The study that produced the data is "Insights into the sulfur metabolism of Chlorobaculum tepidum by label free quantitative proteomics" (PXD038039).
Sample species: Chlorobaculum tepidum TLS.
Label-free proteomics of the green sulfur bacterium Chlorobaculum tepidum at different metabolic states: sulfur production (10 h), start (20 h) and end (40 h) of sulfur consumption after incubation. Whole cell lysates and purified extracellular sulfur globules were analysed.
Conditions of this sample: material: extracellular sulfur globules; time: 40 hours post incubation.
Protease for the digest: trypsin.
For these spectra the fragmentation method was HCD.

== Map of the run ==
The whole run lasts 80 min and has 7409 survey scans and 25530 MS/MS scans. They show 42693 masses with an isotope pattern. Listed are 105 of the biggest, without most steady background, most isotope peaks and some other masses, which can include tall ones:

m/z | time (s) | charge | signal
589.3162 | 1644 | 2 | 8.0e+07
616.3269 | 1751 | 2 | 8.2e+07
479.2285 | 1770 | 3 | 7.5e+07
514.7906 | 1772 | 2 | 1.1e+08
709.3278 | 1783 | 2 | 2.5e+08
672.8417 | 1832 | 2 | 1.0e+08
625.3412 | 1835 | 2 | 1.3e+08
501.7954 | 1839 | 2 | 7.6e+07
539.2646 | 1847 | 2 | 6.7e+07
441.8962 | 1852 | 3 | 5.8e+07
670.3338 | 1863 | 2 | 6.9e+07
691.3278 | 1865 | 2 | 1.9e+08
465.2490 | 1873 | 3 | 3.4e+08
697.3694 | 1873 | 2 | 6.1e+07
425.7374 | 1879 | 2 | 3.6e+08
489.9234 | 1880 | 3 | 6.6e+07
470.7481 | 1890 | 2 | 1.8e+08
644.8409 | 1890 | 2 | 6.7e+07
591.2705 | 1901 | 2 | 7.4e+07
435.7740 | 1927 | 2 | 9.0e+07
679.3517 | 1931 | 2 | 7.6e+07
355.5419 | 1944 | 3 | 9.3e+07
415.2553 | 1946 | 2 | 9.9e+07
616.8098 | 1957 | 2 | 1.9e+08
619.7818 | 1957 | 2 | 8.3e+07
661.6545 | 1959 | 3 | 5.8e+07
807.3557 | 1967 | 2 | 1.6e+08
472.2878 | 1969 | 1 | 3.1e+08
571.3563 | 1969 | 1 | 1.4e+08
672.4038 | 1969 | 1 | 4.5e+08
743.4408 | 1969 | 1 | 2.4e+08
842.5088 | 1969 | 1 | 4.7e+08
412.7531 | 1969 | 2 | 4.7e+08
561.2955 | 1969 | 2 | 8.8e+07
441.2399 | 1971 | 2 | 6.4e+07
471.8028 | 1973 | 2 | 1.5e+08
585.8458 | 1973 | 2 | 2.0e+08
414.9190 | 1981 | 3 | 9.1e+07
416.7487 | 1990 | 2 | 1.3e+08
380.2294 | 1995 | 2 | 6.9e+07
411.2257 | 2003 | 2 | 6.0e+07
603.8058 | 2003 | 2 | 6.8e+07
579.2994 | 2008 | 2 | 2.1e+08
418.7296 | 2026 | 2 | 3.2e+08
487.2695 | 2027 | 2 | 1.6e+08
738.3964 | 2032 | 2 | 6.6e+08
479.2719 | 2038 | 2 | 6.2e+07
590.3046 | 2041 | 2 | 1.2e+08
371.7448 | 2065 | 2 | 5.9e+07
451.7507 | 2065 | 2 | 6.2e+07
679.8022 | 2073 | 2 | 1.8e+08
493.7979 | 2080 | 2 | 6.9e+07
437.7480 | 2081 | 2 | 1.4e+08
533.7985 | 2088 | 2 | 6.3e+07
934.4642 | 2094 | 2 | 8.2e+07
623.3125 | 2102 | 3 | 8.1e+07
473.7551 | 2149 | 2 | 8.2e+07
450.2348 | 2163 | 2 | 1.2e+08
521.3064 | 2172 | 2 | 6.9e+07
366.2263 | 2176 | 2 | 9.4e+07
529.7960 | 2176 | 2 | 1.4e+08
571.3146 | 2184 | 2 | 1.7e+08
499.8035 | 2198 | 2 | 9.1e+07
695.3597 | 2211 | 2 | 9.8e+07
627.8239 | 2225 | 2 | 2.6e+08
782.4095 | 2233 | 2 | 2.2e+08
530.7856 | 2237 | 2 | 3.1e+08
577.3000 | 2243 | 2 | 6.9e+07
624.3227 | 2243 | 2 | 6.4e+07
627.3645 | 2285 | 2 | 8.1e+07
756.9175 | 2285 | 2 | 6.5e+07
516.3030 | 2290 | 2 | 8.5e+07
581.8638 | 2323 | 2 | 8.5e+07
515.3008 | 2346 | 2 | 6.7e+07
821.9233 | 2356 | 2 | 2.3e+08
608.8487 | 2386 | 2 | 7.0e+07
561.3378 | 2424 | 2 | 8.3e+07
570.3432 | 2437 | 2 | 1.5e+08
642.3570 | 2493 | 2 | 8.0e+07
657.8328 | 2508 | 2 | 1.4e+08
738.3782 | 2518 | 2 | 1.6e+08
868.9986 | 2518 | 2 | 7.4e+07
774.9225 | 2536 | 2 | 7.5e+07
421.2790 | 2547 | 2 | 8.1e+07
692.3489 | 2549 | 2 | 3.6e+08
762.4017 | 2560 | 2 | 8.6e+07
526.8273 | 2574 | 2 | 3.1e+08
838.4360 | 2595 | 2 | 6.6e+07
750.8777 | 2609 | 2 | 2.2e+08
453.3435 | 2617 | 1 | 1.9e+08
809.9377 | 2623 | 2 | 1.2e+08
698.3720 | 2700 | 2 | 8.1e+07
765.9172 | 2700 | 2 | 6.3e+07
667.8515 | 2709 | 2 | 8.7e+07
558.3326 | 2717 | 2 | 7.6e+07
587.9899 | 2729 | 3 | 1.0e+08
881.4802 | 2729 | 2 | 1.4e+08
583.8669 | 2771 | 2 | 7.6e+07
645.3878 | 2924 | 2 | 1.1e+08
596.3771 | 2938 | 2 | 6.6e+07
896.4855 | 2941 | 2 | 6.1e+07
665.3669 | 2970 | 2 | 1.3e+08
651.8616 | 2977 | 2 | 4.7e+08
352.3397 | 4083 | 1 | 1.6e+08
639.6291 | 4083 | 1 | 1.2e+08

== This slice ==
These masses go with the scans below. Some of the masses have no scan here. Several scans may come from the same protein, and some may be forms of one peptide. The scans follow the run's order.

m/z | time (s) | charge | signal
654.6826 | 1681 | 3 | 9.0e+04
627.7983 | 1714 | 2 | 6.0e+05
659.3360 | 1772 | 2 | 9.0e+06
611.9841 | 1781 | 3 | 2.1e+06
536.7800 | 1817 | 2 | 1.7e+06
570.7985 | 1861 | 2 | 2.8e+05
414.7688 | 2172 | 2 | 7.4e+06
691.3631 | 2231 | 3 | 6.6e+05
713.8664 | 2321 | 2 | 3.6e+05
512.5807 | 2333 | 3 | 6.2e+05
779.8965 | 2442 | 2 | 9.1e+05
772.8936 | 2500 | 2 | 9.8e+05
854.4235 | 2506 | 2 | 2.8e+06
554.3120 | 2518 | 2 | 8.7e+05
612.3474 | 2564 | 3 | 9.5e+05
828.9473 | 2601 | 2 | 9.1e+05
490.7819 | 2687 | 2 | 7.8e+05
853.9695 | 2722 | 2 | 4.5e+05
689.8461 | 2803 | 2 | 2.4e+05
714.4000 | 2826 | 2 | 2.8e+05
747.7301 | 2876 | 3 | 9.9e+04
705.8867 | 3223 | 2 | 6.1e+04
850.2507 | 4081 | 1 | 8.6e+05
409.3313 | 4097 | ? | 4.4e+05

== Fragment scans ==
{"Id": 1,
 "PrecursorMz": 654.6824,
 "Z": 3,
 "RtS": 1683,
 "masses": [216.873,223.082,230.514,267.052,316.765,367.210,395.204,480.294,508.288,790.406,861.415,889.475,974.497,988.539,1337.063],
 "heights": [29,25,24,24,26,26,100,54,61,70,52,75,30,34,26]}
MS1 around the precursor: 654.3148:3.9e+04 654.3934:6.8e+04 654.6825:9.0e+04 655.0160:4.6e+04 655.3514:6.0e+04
Fragment matches: 790.406 (y8), 889.475 (y9), 988.539 (y10), 861.415 (b7), 974.497 (b8)
Putative peptide: M[Oxidation]IQKETNLVVADNSGAKK - 0.60

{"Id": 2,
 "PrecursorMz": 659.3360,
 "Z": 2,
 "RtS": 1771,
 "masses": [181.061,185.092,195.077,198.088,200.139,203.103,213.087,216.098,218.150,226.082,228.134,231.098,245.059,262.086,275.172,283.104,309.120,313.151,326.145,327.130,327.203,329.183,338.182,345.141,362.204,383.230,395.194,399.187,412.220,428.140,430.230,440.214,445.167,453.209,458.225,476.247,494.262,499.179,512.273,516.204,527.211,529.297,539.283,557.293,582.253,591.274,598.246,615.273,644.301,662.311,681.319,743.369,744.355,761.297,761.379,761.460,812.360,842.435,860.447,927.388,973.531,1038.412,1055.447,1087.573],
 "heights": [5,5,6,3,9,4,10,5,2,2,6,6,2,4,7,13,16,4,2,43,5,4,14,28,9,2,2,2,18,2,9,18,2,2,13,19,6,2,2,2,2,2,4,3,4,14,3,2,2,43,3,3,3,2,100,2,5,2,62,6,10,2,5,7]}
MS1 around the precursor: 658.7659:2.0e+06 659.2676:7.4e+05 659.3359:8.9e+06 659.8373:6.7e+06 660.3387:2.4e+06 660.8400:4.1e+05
Fragment matches: 218.150 (y2), 275.172 (y3), 362.204 (y4), 476.247 (y5), 591.274 (y6), 662.311 (y7), 761.379 (y8), 860.447 (y9), 973.531 (y10), 1087.573 (y11), 231.098 (b2), 345.141 (b3), 458.225 (b4), 557.293 (b5), 200.139 (y2-H2O), 644.301 (y7-H2O), 743.369 (y8-H2O), 744.355 (y8-NH3), 213.087 (b2-H2O), 327.130 (b3-H2O), 440.214 (b4-H2O), 539.283 (b5-H2O), 203.103 (a2), 430.230 (a4), 529.297 (a5), 198.088 (TN-H2O internal), 216.098 (TN internal), 228.134 (NL internal), 327.203 (NLV internal), 329.183 (TNL internal)
Putative peptide: ETNLVVADNSGAK - 0.99
Likely co-fragmented peptide: NM[Oxidation]QDMVEDYR, charge 2, m/z 658.77; its peaks: 262.086 (b2), 338.182 (y2), 453.209 (y3), 582.253 (y4), 681.319 (y5), 812.360 (y6), 927.388 (y7), 1055.447 (y8)

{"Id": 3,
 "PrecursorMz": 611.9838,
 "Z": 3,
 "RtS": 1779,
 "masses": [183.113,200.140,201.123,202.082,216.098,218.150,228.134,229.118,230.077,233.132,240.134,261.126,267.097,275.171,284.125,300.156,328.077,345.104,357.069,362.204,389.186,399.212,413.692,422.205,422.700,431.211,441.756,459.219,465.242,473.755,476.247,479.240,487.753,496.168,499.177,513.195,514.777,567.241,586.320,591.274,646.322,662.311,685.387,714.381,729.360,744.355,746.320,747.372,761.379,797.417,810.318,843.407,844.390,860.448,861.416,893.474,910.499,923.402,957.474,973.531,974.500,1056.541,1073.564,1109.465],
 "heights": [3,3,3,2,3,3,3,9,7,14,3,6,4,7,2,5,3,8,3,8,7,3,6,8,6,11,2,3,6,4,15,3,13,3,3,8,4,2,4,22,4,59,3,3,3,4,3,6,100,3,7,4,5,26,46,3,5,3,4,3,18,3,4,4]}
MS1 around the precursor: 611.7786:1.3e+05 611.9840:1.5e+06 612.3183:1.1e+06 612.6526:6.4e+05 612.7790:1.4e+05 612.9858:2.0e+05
Against scan 2, this peptide measures about 516.27 Da heavier. Recurring here: that scan's y3, y4, y5, y6, y7, y8, y9 and y10. Moved by the same mass: scan 2's b2 to 747.372 (b6 here), b3 to 861.416 (b7 here), b4 to 974.500 (b8 here), b5 to 1073.564 (b9 here).
Fragment matches: 218.150 (y2), 275.171 (y3), 362.204 (y4), 476.247 (y5), 591.274 (y6), 662.311 (y7), 761.379 (y8), 860.448 (y9), 973.531 (y10), 261.126 (b2), 389.186 (b3), 646.322 (b5), 747.372 (b6), 861.416 (b7), 431.211 (b7++), 974.500 (b8), 487.753 (b8++), 1073.564 (b9), 200.140 (y2-H2O), 201.123 (y2-NH3), 459.219 (y5-NH3), 744.355 (y8-NH3), 714.381 (y14-H2O++), 729.360 (b6-H2O), 797.417 (b7-CH4SO), 843.407 (b7-H2O), 844.390 (b7-NH3), 422.205 (b7-H2O++), 422.700 (b7-NH3++), 910.499 (b8-CH4SO), 957.474 (b8-NH3), 479.240 (b8-NH3++), 1056.541 (b9-NH3), 233.132 (a2), 202.082 (NS internal), 216.098 (TN internal), 228.134 (NL internal), 230.077 (DN internal)
Putative peptide: M[Oxidation]IQKETNLVVADNSGAK - 0.99
Likely co-fragmented peptide: LDAIEEEEM[Oxidation]K, charge 2, m/z 611.78; its peaks: 229.118 (b2), 300.156 (b3), 810.318 (y6), 923.402 (y7), 1109.465 (y9)

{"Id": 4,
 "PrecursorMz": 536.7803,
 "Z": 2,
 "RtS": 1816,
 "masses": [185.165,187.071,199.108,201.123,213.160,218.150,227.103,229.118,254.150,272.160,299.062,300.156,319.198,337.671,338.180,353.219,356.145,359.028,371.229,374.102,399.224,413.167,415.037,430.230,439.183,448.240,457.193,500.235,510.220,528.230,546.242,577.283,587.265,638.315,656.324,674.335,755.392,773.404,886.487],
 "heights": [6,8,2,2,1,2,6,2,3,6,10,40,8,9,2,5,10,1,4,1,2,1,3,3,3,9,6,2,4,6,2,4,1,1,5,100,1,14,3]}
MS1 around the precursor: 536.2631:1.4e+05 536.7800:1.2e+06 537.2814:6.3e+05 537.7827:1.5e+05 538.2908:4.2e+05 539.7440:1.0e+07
Fragment matches: 218.150 (y2), 319.198 (y3), 448.240 (y4), 577.283 (y5), 674.335 (y6), 337.671 (y6++), 773.404 (y7), 886.487 (y8), 187.071 (b2), 300.156 (b3), 399.224 (b4), 201.123 (y2-NH3), 430.230 (y4-H2O), 656.324 (y6-H2O), 755.392 (y7-H2O), 272.160 (a3), 371.229 (a4), 185.165 (LV-CO internal), 199.108 (PE-CO internal), 213.160 (LV internal), 227.103 (PE internal), 229.118 (DL internal), 356.145 (PEE internal), 457.193 (PEET internal), 528.230 (PEETA internal)
Putative peptide: ADLVPEETAK - 0.99

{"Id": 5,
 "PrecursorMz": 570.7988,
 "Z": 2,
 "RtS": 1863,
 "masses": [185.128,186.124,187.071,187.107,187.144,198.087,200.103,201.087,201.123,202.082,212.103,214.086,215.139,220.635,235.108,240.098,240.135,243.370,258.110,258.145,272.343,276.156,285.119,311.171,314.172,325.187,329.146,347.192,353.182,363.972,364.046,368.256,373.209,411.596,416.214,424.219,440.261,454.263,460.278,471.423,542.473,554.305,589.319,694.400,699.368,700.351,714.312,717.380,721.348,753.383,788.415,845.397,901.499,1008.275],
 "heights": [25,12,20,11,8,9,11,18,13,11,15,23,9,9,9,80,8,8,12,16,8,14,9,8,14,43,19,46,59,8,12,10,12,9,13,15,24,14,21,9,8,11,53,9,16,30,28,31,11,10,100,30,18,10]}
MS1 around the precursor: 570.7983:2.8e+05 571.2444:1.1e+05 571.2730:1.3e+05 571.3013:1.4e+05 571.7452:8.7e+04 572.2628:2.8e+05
Fragment matches: no ion series assigned
Putative peptide: unassigned

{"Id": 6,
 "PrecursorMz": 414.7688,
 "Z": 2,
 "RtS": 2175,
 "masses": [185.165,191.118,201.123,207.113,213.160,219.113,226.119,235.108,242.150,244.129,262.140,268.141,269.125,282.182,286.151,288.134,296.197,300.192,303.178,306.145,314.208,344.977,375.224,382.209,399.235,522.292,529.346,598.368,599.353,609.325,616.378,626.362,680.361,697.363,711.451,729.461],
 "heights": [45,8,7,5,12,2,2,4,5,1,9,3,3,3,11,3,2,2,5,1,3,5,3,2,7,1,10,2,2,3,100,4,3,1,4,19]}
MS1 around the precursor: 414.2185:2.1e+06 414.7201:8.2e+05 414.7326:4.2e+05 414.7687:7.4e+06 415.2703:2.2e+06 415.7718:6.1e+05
Fragment matches: 303.178 (y2), 529.346 (y4), 616.378 (y5), 729.461 (y6), 213.160 (b2), 300.192 (b3), 286.151 (y2-NH3), 399.235 (y3-NH3), 598.368 (y5-H2O), 599.353 (y5-NH3), 711.451 (y6-H2O), 282.182 (b3-H2O), 185.165 (a2), 201.123 (LS internal), 242.150 (IQ internal), 296.197 (LSI-H2O internal), 314.208 (LSI internal)
Putative peptide: VLSIIQR - 0.98

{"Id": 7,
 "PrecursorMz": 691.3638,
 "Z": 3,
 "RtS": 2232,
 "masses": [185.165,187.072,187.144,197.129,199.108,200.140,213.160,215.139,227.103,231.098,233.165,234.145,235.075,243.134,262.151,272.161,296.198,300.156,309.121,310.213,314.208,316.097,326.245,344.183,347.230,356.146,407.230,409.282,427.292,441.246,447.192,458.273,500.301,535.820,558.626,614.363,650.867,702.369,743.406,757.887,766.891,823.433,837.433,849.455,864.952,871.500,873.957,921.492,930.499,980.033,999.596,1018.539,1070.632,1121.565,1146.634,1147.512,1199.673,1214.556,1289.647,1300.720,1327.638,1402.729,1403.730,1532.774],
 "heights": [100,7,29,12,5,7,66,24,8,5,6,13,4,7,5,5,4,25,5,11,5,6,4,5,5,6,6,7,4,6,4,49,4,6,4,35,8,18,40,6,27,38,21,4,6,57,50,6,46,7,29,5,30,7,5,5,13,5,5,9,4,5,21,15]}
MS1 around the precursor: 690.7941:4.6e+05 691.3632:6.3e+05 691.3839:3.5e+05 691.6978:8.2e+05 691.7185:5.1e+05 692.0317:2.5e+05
Against scan 4, this peptide measures about 999.52 Da heavier. Shared peaks include that scan's b2 and b3. Moved by the same mass, divided by the ion's charge: that scan's y6++ to 837.433 (y15++ here).
Fragment matches: 234.145 (y2), 347.230 (y3), 1018.539 (y9), 1146.634 (y10), 837.433 (y15++), 187.072 (b2), 300.156 (b3), 1199.673 (y11-H2O), 1300.720 (y12-H2O), 272.161 (a3)
Putative peptide: ADLVPEETAKEAQTEIISK - 0.90

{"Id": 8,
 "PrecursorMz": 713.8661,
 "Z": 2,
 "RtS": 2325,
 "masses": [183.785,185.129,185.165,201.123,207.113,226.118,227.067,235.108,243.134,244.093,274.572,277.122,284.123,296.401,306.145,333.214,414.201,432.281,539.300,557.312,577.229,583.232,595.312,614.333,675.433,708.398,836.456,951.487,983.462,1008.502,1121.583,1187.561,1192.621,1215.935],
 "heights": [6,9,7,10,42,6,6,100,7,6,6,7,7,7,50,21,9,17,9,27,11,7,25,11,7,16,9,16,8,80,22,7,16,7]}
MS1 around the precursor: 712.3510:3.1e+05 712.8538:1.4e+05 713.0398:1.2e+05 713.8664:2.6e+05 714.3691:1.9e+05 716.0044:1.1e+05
Fragment matches: 333.214 (y3), 432.281 (y4), 595.312 (y5), 708.398 (y6), 836.456 (y7), 951.487 (y8), 1008.502 (y9), 1121.583 (y10), 1192.621 (y11), 235.108 (b2), 306.145 (b3), 207.113 (a2), 185.129 (AL internal), 244.093 (DQ internal), 277.122 (IM[Dioxidation] internal), 414.201 (LGDQ internal)
Putative peptide: YAALGDQIM[Dioxidation]VSVK - 0.90

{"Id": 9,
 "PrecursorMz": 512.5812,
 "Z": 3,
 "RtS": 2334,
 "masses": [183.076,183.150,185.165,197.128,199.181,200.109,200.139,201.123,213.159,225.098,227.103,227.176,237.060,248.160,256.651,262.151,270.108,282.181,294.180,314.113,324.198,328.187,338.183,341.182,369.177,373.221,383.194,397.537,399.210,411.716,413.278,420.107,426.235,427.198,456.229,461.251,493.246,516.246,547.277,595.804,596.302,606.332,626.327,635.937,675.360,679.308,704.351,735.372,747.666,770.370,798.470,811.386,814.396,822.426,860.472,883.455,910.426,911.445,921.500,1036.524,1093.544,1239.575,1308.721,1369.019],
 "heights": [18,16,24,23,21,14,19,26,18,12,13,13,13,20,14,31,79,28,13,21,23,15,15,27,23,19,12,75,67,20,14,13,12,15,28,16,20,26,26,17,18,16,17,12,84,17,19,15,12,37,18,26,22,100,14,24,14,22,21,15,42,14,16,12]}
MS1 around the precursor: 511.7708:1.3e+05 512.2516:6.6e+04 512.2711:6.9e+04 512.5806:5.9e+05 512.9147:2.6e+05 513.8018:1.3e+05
Fragment matches: no ion series assigned
Putative peptide: not identified

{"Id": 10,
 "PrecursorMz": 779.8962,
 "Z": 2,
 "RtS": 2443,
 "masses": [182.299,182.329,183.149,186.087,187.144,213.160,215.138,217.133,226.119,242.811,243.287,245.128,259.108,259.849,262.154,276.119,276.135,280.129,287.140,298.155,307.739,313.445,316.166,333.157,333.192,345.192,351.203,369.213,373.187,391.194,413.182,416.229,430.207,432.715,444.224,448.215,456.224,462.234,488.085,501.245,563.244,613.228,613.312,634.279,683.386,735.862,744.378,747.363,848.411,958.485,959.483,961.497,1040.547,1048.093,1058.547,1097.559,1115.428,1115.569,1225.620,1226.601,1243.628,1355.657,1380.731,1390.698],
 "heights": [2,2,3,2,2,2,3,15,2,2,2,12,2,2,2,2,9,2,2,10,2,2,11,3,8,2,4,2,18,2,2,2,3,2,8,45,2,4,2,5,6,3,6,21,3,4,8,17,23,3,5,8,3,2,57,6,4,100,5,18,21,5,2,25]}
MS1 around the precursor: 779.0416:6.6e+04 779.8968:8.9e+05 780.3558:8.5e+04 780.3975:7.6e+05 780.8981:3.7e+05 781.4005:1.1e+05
Fragment matches: 391.194 (y3), 448.215 (y4), 563.244 (y5), 634.279 (y6), 747.363 (y7), 848.411 (y8), 961.497 (y9), 1058.547 (y10), 1115.569 (y11), 1243.628 (y12), 1390.698 (y13), 744.378 (y14++), 316.166 (b3), 444.224 (b4), 501.245 (b5), 373.187 (y3-H2O), 430.207 (y4-H2O), 1040.547 (y10-H2O), 1097.559 (y11-H2O), 1225.620 (y12-H2O), 1226.601 (y12-NH3), 613.312 (y12-H2O++), 735.862 (y14-NH3++), 298.155 (b3-H2O), 416.229 (a4), 186.087 (QG internal), 187.144 (LT-CO internal), 215.138 (LT internal), 217.133 (PF-CO internal), 245.128 (PF internal), 276.135 (FQ internal), 333.157 (FQG internal), 369.213 (GPLT internal)
Putative peptide: APFQGPLTIADGSER - 0.99

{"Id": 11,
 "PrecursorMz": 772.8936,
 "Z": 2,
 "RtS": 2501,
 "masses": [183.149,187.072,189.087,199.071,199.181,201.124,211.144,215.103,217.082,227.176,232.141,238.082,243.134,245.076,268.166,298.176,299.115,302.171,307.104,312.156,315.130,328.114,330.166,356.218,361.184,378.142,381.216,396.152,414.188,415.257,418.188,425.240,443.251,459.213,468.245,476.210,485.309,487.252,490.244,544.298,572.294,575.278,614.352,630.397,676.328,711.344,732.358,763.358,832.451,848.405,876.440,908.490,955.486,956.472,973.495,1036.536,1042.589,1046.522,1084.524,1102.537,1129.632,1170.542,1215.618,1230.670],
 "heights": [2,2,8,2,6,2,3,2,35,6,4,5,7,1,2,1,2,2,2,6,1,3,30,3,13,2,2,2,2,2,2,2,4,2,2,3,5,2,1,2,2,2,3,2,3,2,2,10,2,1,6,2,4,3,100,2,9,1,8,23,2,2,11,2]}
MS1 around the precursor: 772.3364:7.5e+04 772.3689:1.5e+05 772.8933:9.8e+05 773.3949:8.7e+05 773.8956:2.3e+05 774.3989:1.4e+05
Fragment matches: 232.141 (y2), 361.184 (y3), 476.210 (y4), 575.278 (y5), 676.328 (y6), 763.358 (y7), 876.440 (y8), 973.495 (y9), 487.252 (y9++), 1102.537 (y10), 1215.618 (y11), 217.082 (b2), 330.166 (b3), 443.251 (b4), 572.294 (b5), 955.486 (y9-H2O), 956.472 (y9-NH3), 1084.524 (y10-H2O), 199.071 (b2-H2O), 312.156 (b3-H2O), 425.240 (b4-H2O), 189.087 (a2), 302.171 (a3), 415.257 (a4), 544.298 (a5), 183.149 (PL-CO internal), 187.072 (EG internal), 199.181 (LL-CO internal), 201.124 (LS internal), 211.144 (PL internal), 215.103 (VD internal), 227.176 (LL internal), 243.134 (EL internal), 245.076 (DE internal), 298.176 (PLS internal), 356.218 (ELL internal)
Putative peptide: SELLEPLSTVDEGR - 0.99

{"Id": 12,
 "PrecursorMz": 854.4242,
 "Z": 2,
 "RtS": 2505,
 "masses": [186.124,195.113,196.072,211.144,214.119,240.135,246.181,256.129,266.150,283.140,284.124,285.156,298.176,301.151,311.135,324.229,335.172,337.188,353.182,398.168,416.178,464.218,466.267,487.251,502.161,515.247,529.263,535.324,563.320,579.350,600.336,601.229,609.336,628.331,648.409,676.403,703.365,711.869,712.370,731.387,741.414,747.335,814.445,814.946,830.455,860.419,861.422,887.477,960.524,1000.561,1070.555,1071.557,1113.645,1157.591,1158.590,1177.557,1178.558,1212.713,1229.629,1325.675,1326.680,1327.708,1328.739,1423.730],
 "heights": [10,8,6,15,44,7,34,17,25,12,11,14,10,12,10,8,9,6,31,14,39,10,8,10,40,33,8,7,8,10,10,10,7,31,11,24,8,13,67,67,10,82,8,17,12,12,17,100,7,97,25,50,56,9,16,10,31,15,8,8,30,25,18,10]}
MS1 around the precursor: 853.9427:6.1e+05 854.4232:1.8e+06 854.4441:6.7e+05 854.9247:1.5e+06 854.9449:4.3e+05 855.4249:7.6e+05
Fragment matches: no ion series assigned
Putative peptide: no reliable match

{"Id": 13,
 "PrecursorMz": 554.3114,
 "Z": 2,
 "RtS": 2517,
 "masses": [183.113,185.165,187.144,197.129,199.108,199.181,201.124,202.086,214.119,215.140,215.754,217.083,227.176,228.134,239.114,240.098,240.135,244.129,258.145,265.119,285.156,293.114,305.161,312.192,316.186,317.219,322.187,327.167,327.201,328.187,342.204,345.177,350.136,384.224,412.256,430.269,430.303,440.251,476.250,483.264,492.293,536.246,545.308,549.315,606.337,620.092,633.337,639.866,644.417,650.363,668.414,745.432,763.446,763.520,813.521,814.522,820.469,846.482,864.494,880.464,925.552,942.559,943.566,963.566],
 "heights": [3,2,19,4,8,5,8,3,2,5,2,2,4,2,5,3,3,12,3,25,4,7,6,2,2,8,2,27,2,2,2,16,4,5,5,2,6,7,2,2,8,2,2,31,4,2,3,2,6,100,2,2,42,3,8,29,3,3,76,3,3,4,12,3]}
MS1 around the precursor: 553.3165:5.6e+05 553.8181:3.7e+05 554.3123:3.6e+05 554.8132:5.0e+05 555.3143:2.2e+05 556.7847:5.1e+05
Fragment matches: 322.187 (y2), 492.293 (y4), 549.315 (y5), 650.363 (y6), 763.446 (y7), 864.494 (y8), 963.566 (y9), 244.129 (b3), 345.177 (b4), 305.161 (y2-NH3), 633.337 (y6-NH3), 745.432 (y7-H2O), 846.482 (y8-H2O), 327.167 (b4-H2O), 440.251 (b5-H2O), 545.308 (p-H2O++), 183.113 (VT-H2O internal), 187.144 (TI-CO internal), 197.129 (TI-H2O internal), 201.124 (VT internal), 215.140 (TI internal), 228.134 (GGL internal), 240.135 (GVT-H2O internal), 258.145 (GVT internal), 316.186 (TIT internal)
Putative peptide: SGVTITGGLFR - 0.99

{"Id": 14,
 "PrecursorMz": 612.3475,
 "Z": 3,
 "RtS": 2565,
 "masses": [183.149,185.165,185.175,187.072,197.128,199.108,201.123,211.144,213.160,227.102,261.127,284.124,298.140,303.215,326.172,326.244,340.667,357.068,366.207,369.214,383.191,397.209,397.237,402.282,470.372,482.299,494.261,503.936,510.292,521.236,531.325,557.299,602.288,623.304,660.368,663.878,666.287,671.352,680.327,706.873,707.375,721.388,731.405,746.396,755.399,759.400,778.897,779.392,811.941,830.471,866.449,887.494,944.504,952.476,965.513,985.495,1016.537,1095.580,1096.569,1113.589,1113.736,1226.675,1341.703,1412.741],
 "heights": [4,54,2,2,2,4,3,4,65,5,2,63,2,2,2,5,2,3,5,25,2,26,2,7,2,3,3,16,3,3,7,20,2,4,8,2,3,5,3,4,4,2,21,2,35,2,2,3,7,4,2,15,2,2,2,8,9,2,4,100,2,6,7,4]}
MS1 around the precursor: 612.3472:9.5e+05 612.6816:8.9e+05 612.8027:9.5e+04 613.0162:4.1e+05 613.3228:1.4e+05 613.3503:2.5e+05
Fragment matches: 303.215 (y2), 402.282 (y3), 531.325 (y4), 660.368 (y5), 731.405 (y6), 366.207 (y6++), 830.471 (y7), 887.494 (y8), 1016.537 (y9), 1113.589 (y10), 557.299 (y10++), 1226.675 (y11), 1341.703 (y12), 671.352 (y12++), 1412.741 (y13), 706.873 (y13++), 755.399 (y14++), 503.936 (y14+++), 811.941 (y15++), 213.160 (b2), 326.244 (b3), 1095.580 (y10-H2O), 1096.569 (y10-NH3), 746.396 (y14-H2O++), 185.165 (a2), 183.149 (IP-CO internal), 187.072 (AD internal), 199.108 (PE-CO internal), 211.144 (IP internal), 227.102 (PE internal), 284.124 (PAD internal), 326.172 (DLP internal), 383.191 (PEGV internal), 397.209 (IPAD internal), 494.261 (PADLP internal), 623.304 (PADLPE internal), 707.375 (y13++ isotope)
Putative peptide: IVIPADLPEGVAEEVRK - 0.99

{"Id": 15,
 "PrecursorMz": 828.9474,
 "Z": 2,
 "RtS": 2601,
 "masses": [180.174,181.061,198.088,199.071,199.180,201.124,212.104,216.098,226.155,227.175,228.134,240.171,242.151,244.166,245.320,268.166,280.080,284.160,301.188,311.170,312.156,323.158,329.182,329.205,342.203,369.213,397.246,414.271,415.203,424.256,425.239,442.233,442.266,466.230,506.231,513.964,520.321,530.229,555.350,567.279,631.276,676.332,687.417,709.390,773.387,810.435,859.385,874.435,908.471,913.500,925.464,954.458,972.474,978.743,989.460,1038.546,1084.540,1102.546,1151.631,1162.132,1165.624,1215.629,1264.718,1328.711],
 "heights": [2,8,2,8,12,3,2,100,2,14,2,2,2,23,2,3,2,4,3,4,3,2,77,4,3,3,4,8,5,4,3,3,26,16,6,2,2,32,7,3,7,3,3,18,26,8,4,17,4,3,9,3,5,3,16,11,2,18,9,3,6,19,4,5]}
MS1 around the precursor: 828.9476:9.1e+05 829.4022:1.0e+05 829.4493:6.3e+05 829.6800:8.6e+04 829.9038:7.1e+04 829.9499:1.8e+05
Fragment matches: 244.166 (y2), 506.231 (y4), 676.332 (y6), 773.387 (y7), 874.435 (y8), 989.460 (y9), 1102.546 (y10), 1215.629 (y11), 1328.711 (y12), 216.098 (b2), 329.182 (b3), 442.266 (b4), 555.350 (b5), 226.155 (y2-H2O), 442.233 (y4-CH4SO), 709.390 (y7-CH4SO), 810.435 (y8-CH4SO), 925.464 (y9-CH4SO), 1038.546 (y10-CH4SO), 1084.540 (y10-H2O), 1151.631 (y11-CH4SO), 1264.718 (y12-CH4SO), 198.088 (b2-H2O), 199.071 (b2-NH3), 311.170 (b3-H2O), 312.156 (b3-NH3), 424.256 (b4-H2O), 425.239 (b4-NH3), 301.188 (a3), 414.271 (a4), 199.180 (II-CO internal), 227.175 (II internal), 242.151 (QI internal), 268.166 (PGI internal), 342.203 (ILD internal), 369.213 (TPGI internal), 415.203 (PGIM[Oxidation] internal), 530.229 (PGIM[Oxidation]D internal)
Putative peptide: SQIIILDTPGIM[Oxidation]DPK - 0.99

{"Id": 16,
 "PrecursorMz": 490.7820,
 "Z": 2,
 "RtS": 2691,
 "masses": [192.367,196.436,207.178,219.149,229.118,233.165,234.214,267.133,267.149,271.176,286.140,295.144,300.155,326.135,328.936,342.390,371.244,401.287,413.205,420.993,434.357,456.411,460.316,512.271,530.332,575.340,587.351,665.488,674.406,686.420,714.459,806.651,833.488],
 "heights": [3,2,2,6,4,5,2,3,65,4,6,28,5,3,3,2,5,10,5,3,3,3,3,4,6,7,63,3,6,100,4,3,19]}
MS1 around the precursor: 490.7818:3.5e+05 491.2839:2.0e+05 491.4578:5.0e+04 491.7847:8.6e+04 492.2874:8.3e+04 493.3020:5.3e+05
Fragment matches: 401.287 (y3), 530.332 (y4), 587.351 (y5), 686.420 (y6), 833.488 (y7), 295.144 (b2), 271.176 (y2-NH3), 267.149 (a2), 286.140 (VGE internal), 300.155 (GEI internal)
Putative peptide: FFVGEIIR - 0.99

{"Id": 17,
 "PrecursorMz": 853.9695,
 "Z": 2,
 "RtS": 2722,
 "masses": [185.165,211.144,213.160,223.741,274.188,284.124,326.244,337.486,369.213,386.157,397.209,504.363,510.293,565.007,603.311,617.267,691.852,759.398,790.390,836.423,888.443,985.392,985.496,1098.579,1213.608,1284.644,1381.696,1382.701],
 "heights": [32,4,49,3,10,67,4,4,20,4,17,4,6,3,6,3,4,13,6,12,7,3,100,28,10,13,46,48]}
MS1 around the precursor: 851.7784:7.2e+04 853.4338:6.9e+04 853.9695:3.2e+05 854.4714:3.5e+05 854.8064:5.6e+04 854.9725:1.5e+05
Compared with scan 14, this peptide measures about 128.10 Da lighter. Recurring here: that scan's b2 and b3. Shifted by that mass: scan 14's y3 to 274.188 (y2 here), y6 to 603.311 (y5 here), y8 to 759.398 (y7 here), y9 to 888.443 (y8 here), y10 to 985.496 (y9 here).
Fragment matches: 274.188 (y2), 603.311 (y5), 759.398 (y7), 888.443 (y8), 985.496 (y9), 1098.579 (y10), 1213.608 (y11), 1284.644 (y12), 1381.696 (y13), 213.160 (b2), 326.244 (b3), 185.165 (a2), 211.144 (IP internal), 284.124 (PAD internal), 397.209 (IPAD internal), 1382.701 (y13 isotope)
Putative peptide: IVIPADLPEGVAEEVR - 0.99

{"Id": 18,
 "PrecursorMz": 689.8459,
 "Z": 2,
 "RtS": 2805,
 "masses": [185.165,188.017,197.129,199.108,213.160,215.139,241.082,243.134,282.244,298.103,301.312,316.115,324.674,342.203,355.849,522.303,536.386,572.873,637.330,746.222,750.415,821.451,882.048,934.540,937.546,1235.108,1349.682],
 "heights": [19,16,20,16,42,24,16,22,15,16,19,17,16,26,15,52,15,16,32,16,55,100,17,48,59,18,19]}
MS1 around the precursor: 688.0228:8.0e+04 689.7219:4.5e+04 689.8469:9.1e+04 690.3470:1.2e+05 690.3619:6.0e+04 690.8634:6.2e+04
Fragment matches: 522.303 (y4), 637.330 (y5), 750.415 (y6), 821.451 (y7), 934.540 (y8), 316.115 (b3), 298.103 (b3-H2O), 215.139 (EL-CO internal), 243.134 (EL internal)
Putative peptide: EGEELAIDFLSR - 0.99

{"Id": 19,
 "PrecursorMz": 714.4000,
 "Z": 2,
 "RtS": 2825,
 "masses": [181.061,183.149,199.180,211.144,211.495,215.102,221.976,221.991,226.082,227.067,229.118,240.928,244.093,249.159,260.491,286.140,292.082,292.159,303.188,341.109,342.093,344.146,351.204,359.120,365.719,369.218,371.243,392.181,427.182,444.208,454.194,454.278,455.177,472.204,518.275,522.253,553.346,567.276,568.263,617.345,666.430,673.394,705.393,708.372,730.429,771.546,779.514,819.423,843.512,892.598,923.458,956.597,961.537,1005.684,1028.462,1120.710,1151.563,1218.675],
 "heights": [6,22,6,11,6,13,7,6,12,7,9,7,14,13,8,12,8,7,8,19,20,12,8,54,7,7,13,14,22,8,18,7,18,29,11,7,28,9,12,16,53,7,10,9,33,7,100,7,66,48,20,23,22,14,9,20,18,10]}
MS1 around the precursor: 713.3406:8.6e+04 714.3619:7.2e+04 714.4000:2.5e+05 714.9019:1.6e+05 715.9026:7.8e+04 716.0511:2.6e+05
Fragment matches: 371.243 (y3), 518.275 (y4), 617.345 (y5), 730.429 (y6), 365.719 (y6++), 843.512 (y7), 956.597 (y8), 244.093 (b2), 359.120 (b3), 472.204 (b4), 454.278 (y4-CH4SO), 553.346 (y5-CH4SO), 666.430 (y6-CH4SO), 779.514 (y7-CH4SO), 892.598 (y8-CH4SO), 1005.684 (y9-CH4SO), 1120.710 (y10-CH4SO), 226.082 (b2-H2O), 227.067 (b2-NH3), 341.109 (b3-H2O), 342.093 (b3-NH3), 454.194 (b4-H2O), 455.177 (b4-NH3), 567.276 (b5-H2O), 568.263 (b5-NH3), 444.208 (a4), 705.393 (p-H2O++), 344.146 (DDL internal)
Putative peptide: QDDLIILVM[Oxidation]PVR - 0.99
Likely co-fragmented peptide: LYDLSQELFSGR, charge 2, m/z 714.36; its peaks: 392.181 (b3), 708.372 (y6), 923.458 (y8), 1151.563 (y10)

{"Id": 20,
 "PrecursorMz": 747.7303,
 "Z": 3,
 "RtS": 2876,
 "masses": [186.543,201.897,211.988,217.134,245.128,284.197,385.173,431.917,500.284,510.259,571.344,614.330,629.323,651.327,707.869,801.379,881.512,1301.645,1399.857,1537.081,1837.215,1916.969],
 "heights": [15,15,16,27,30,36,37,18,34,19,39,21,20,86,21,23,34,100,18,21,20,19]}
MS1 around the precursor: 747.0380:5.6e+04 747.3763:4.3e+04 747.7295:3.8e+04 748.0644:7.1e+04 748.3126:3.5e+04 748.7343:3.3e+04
Fragment matches: 500.284 (y4), 629.323 (y5), 801.379 (y7), 1301.645 (y11), 651.327 (y11++), 707.869 (y12++), 217.134 (PF-CO internal), 245.128 (PF internal), 284.197 (IVA internal)
Putative peptide: ESDVIVALIPFQKGDEPIDR - 0.90

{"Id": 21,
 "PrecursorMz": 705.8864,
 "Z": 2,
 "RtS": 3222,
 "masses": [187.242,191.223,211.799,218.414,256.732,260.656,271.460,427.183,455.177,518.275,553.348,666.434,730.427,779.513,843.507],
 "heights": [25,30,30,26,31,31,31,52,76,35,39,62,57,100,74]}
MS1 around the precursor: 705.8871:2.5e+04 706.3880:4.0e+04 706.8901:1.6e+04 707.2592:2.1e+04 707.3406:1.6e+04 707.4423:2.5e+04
Against scan 19, this peptide measures about 17.03 Da lighter. The peaks in common include that scan's y4, y6 and y7. Shifted by that mass: that scan's b4 to 455.177.
Fragment matches: 518.275 (y4), 730.427 (y6), 843.507 (y7), 455.177 (b4), 553.348 (y5-CH4SO), 666.434 (y6-CH4SO), 779.513 (y7-CH4SO), 427.183 (a4)
Putative peptide: [Gln->pyro-Glu]-QDDLIILVM[Oxidation]PVR - 0.90

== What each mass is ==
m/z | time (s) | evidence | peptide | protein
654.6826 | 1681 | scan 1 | M[Oxidation]IQKETNLVVADNSGAKK (uncertain) | rplN, if the peptide is right
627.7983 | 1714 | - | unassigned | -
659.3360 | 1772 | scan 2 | ETNLVVADNSGAK | rplN
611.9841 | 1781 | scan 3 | M[Oxidation]IQKETNLVVADNSGAK | rplN
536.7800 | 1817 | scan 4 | ADLVPEETAK | era
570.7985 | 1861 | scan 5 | unassigned | -
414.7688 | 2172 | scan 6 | VLSIIQR | dnaN
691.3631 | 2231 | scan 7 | ADLVPEETAKEAQTEIISK | era
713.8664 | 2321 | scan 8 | YAALGDQIM[Dioxidation]VSVK | rplN
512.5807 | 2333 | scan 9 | unassigned | -
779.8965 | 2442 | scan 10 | APFQGPLTIADGSER | Transcriptional regulator MntR (Q8KBP8)
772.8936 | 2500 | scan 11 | SELLEPLSTVDEGR | Transcriptional regulator MntR (Q8KBP8)
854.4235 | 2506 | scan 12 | unassigned | -
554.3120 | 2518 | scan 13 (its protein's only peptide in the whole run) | SGVTITGGLFR | uppP (rests on one peptide)
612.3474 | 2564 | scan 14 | IVIPADLPEGVAEEVRK | ddl
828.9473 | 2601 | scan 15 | SQIIILDTPGIM[Oxidation]DPK | era
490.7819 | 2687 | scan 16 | FFVGEIIR | era
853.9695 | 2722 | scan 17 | IVIPADLPEGVAEEVR | ddl
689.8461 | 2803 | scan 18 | EGEELAIDFLSR | YicC family protein (Q8KFS6)
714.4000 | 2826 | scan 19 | QDDLIILVM[Oxidation]PVR | dnaN
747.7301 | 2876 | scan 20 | ESDVIVALIPFQKGDEPIDR | era
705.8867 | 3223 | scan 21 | [Gln->pyro-Glu]-QDDLIILVM[Oxidation]PVR | dnaN
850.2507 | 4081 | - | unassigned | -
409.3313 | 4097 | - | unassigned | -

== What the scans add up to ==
- Scans 2, 3 and 8: 3 peptides of Large ribosomal subunit protein uL14 (rplN, Q8KAI2). These scans cover residues 1-17 and 32-44 of its 122 residues. Scan 1 may belong here too.
- Scans 4, 7, 15, 16 and 20: 5 peptides of GTPase Era (era, Q8KFN3). These scans cover residues 56-70, 87-106, 131-149 and 196-203 of its 305 residues.
- Scans 6, 19 and 21: 2 peptides of Beta sliding clamp (dnaN, Q8KGG7). These scans cover residues 203-209 and 360-371 of its 374 residues.
- Scans 10 and 11: 2 peptides of Transcriptional regulator MntR (CT1737, Q8KBP8). These scans cover residues 168-181 and 216-230 of its 271 residues.
- Scans 14 and 17: 2 peptides of D-alanine--D-alanine ligase (ddl, Q8KCR8). These scans cover residues 271-287 of its 364 residues.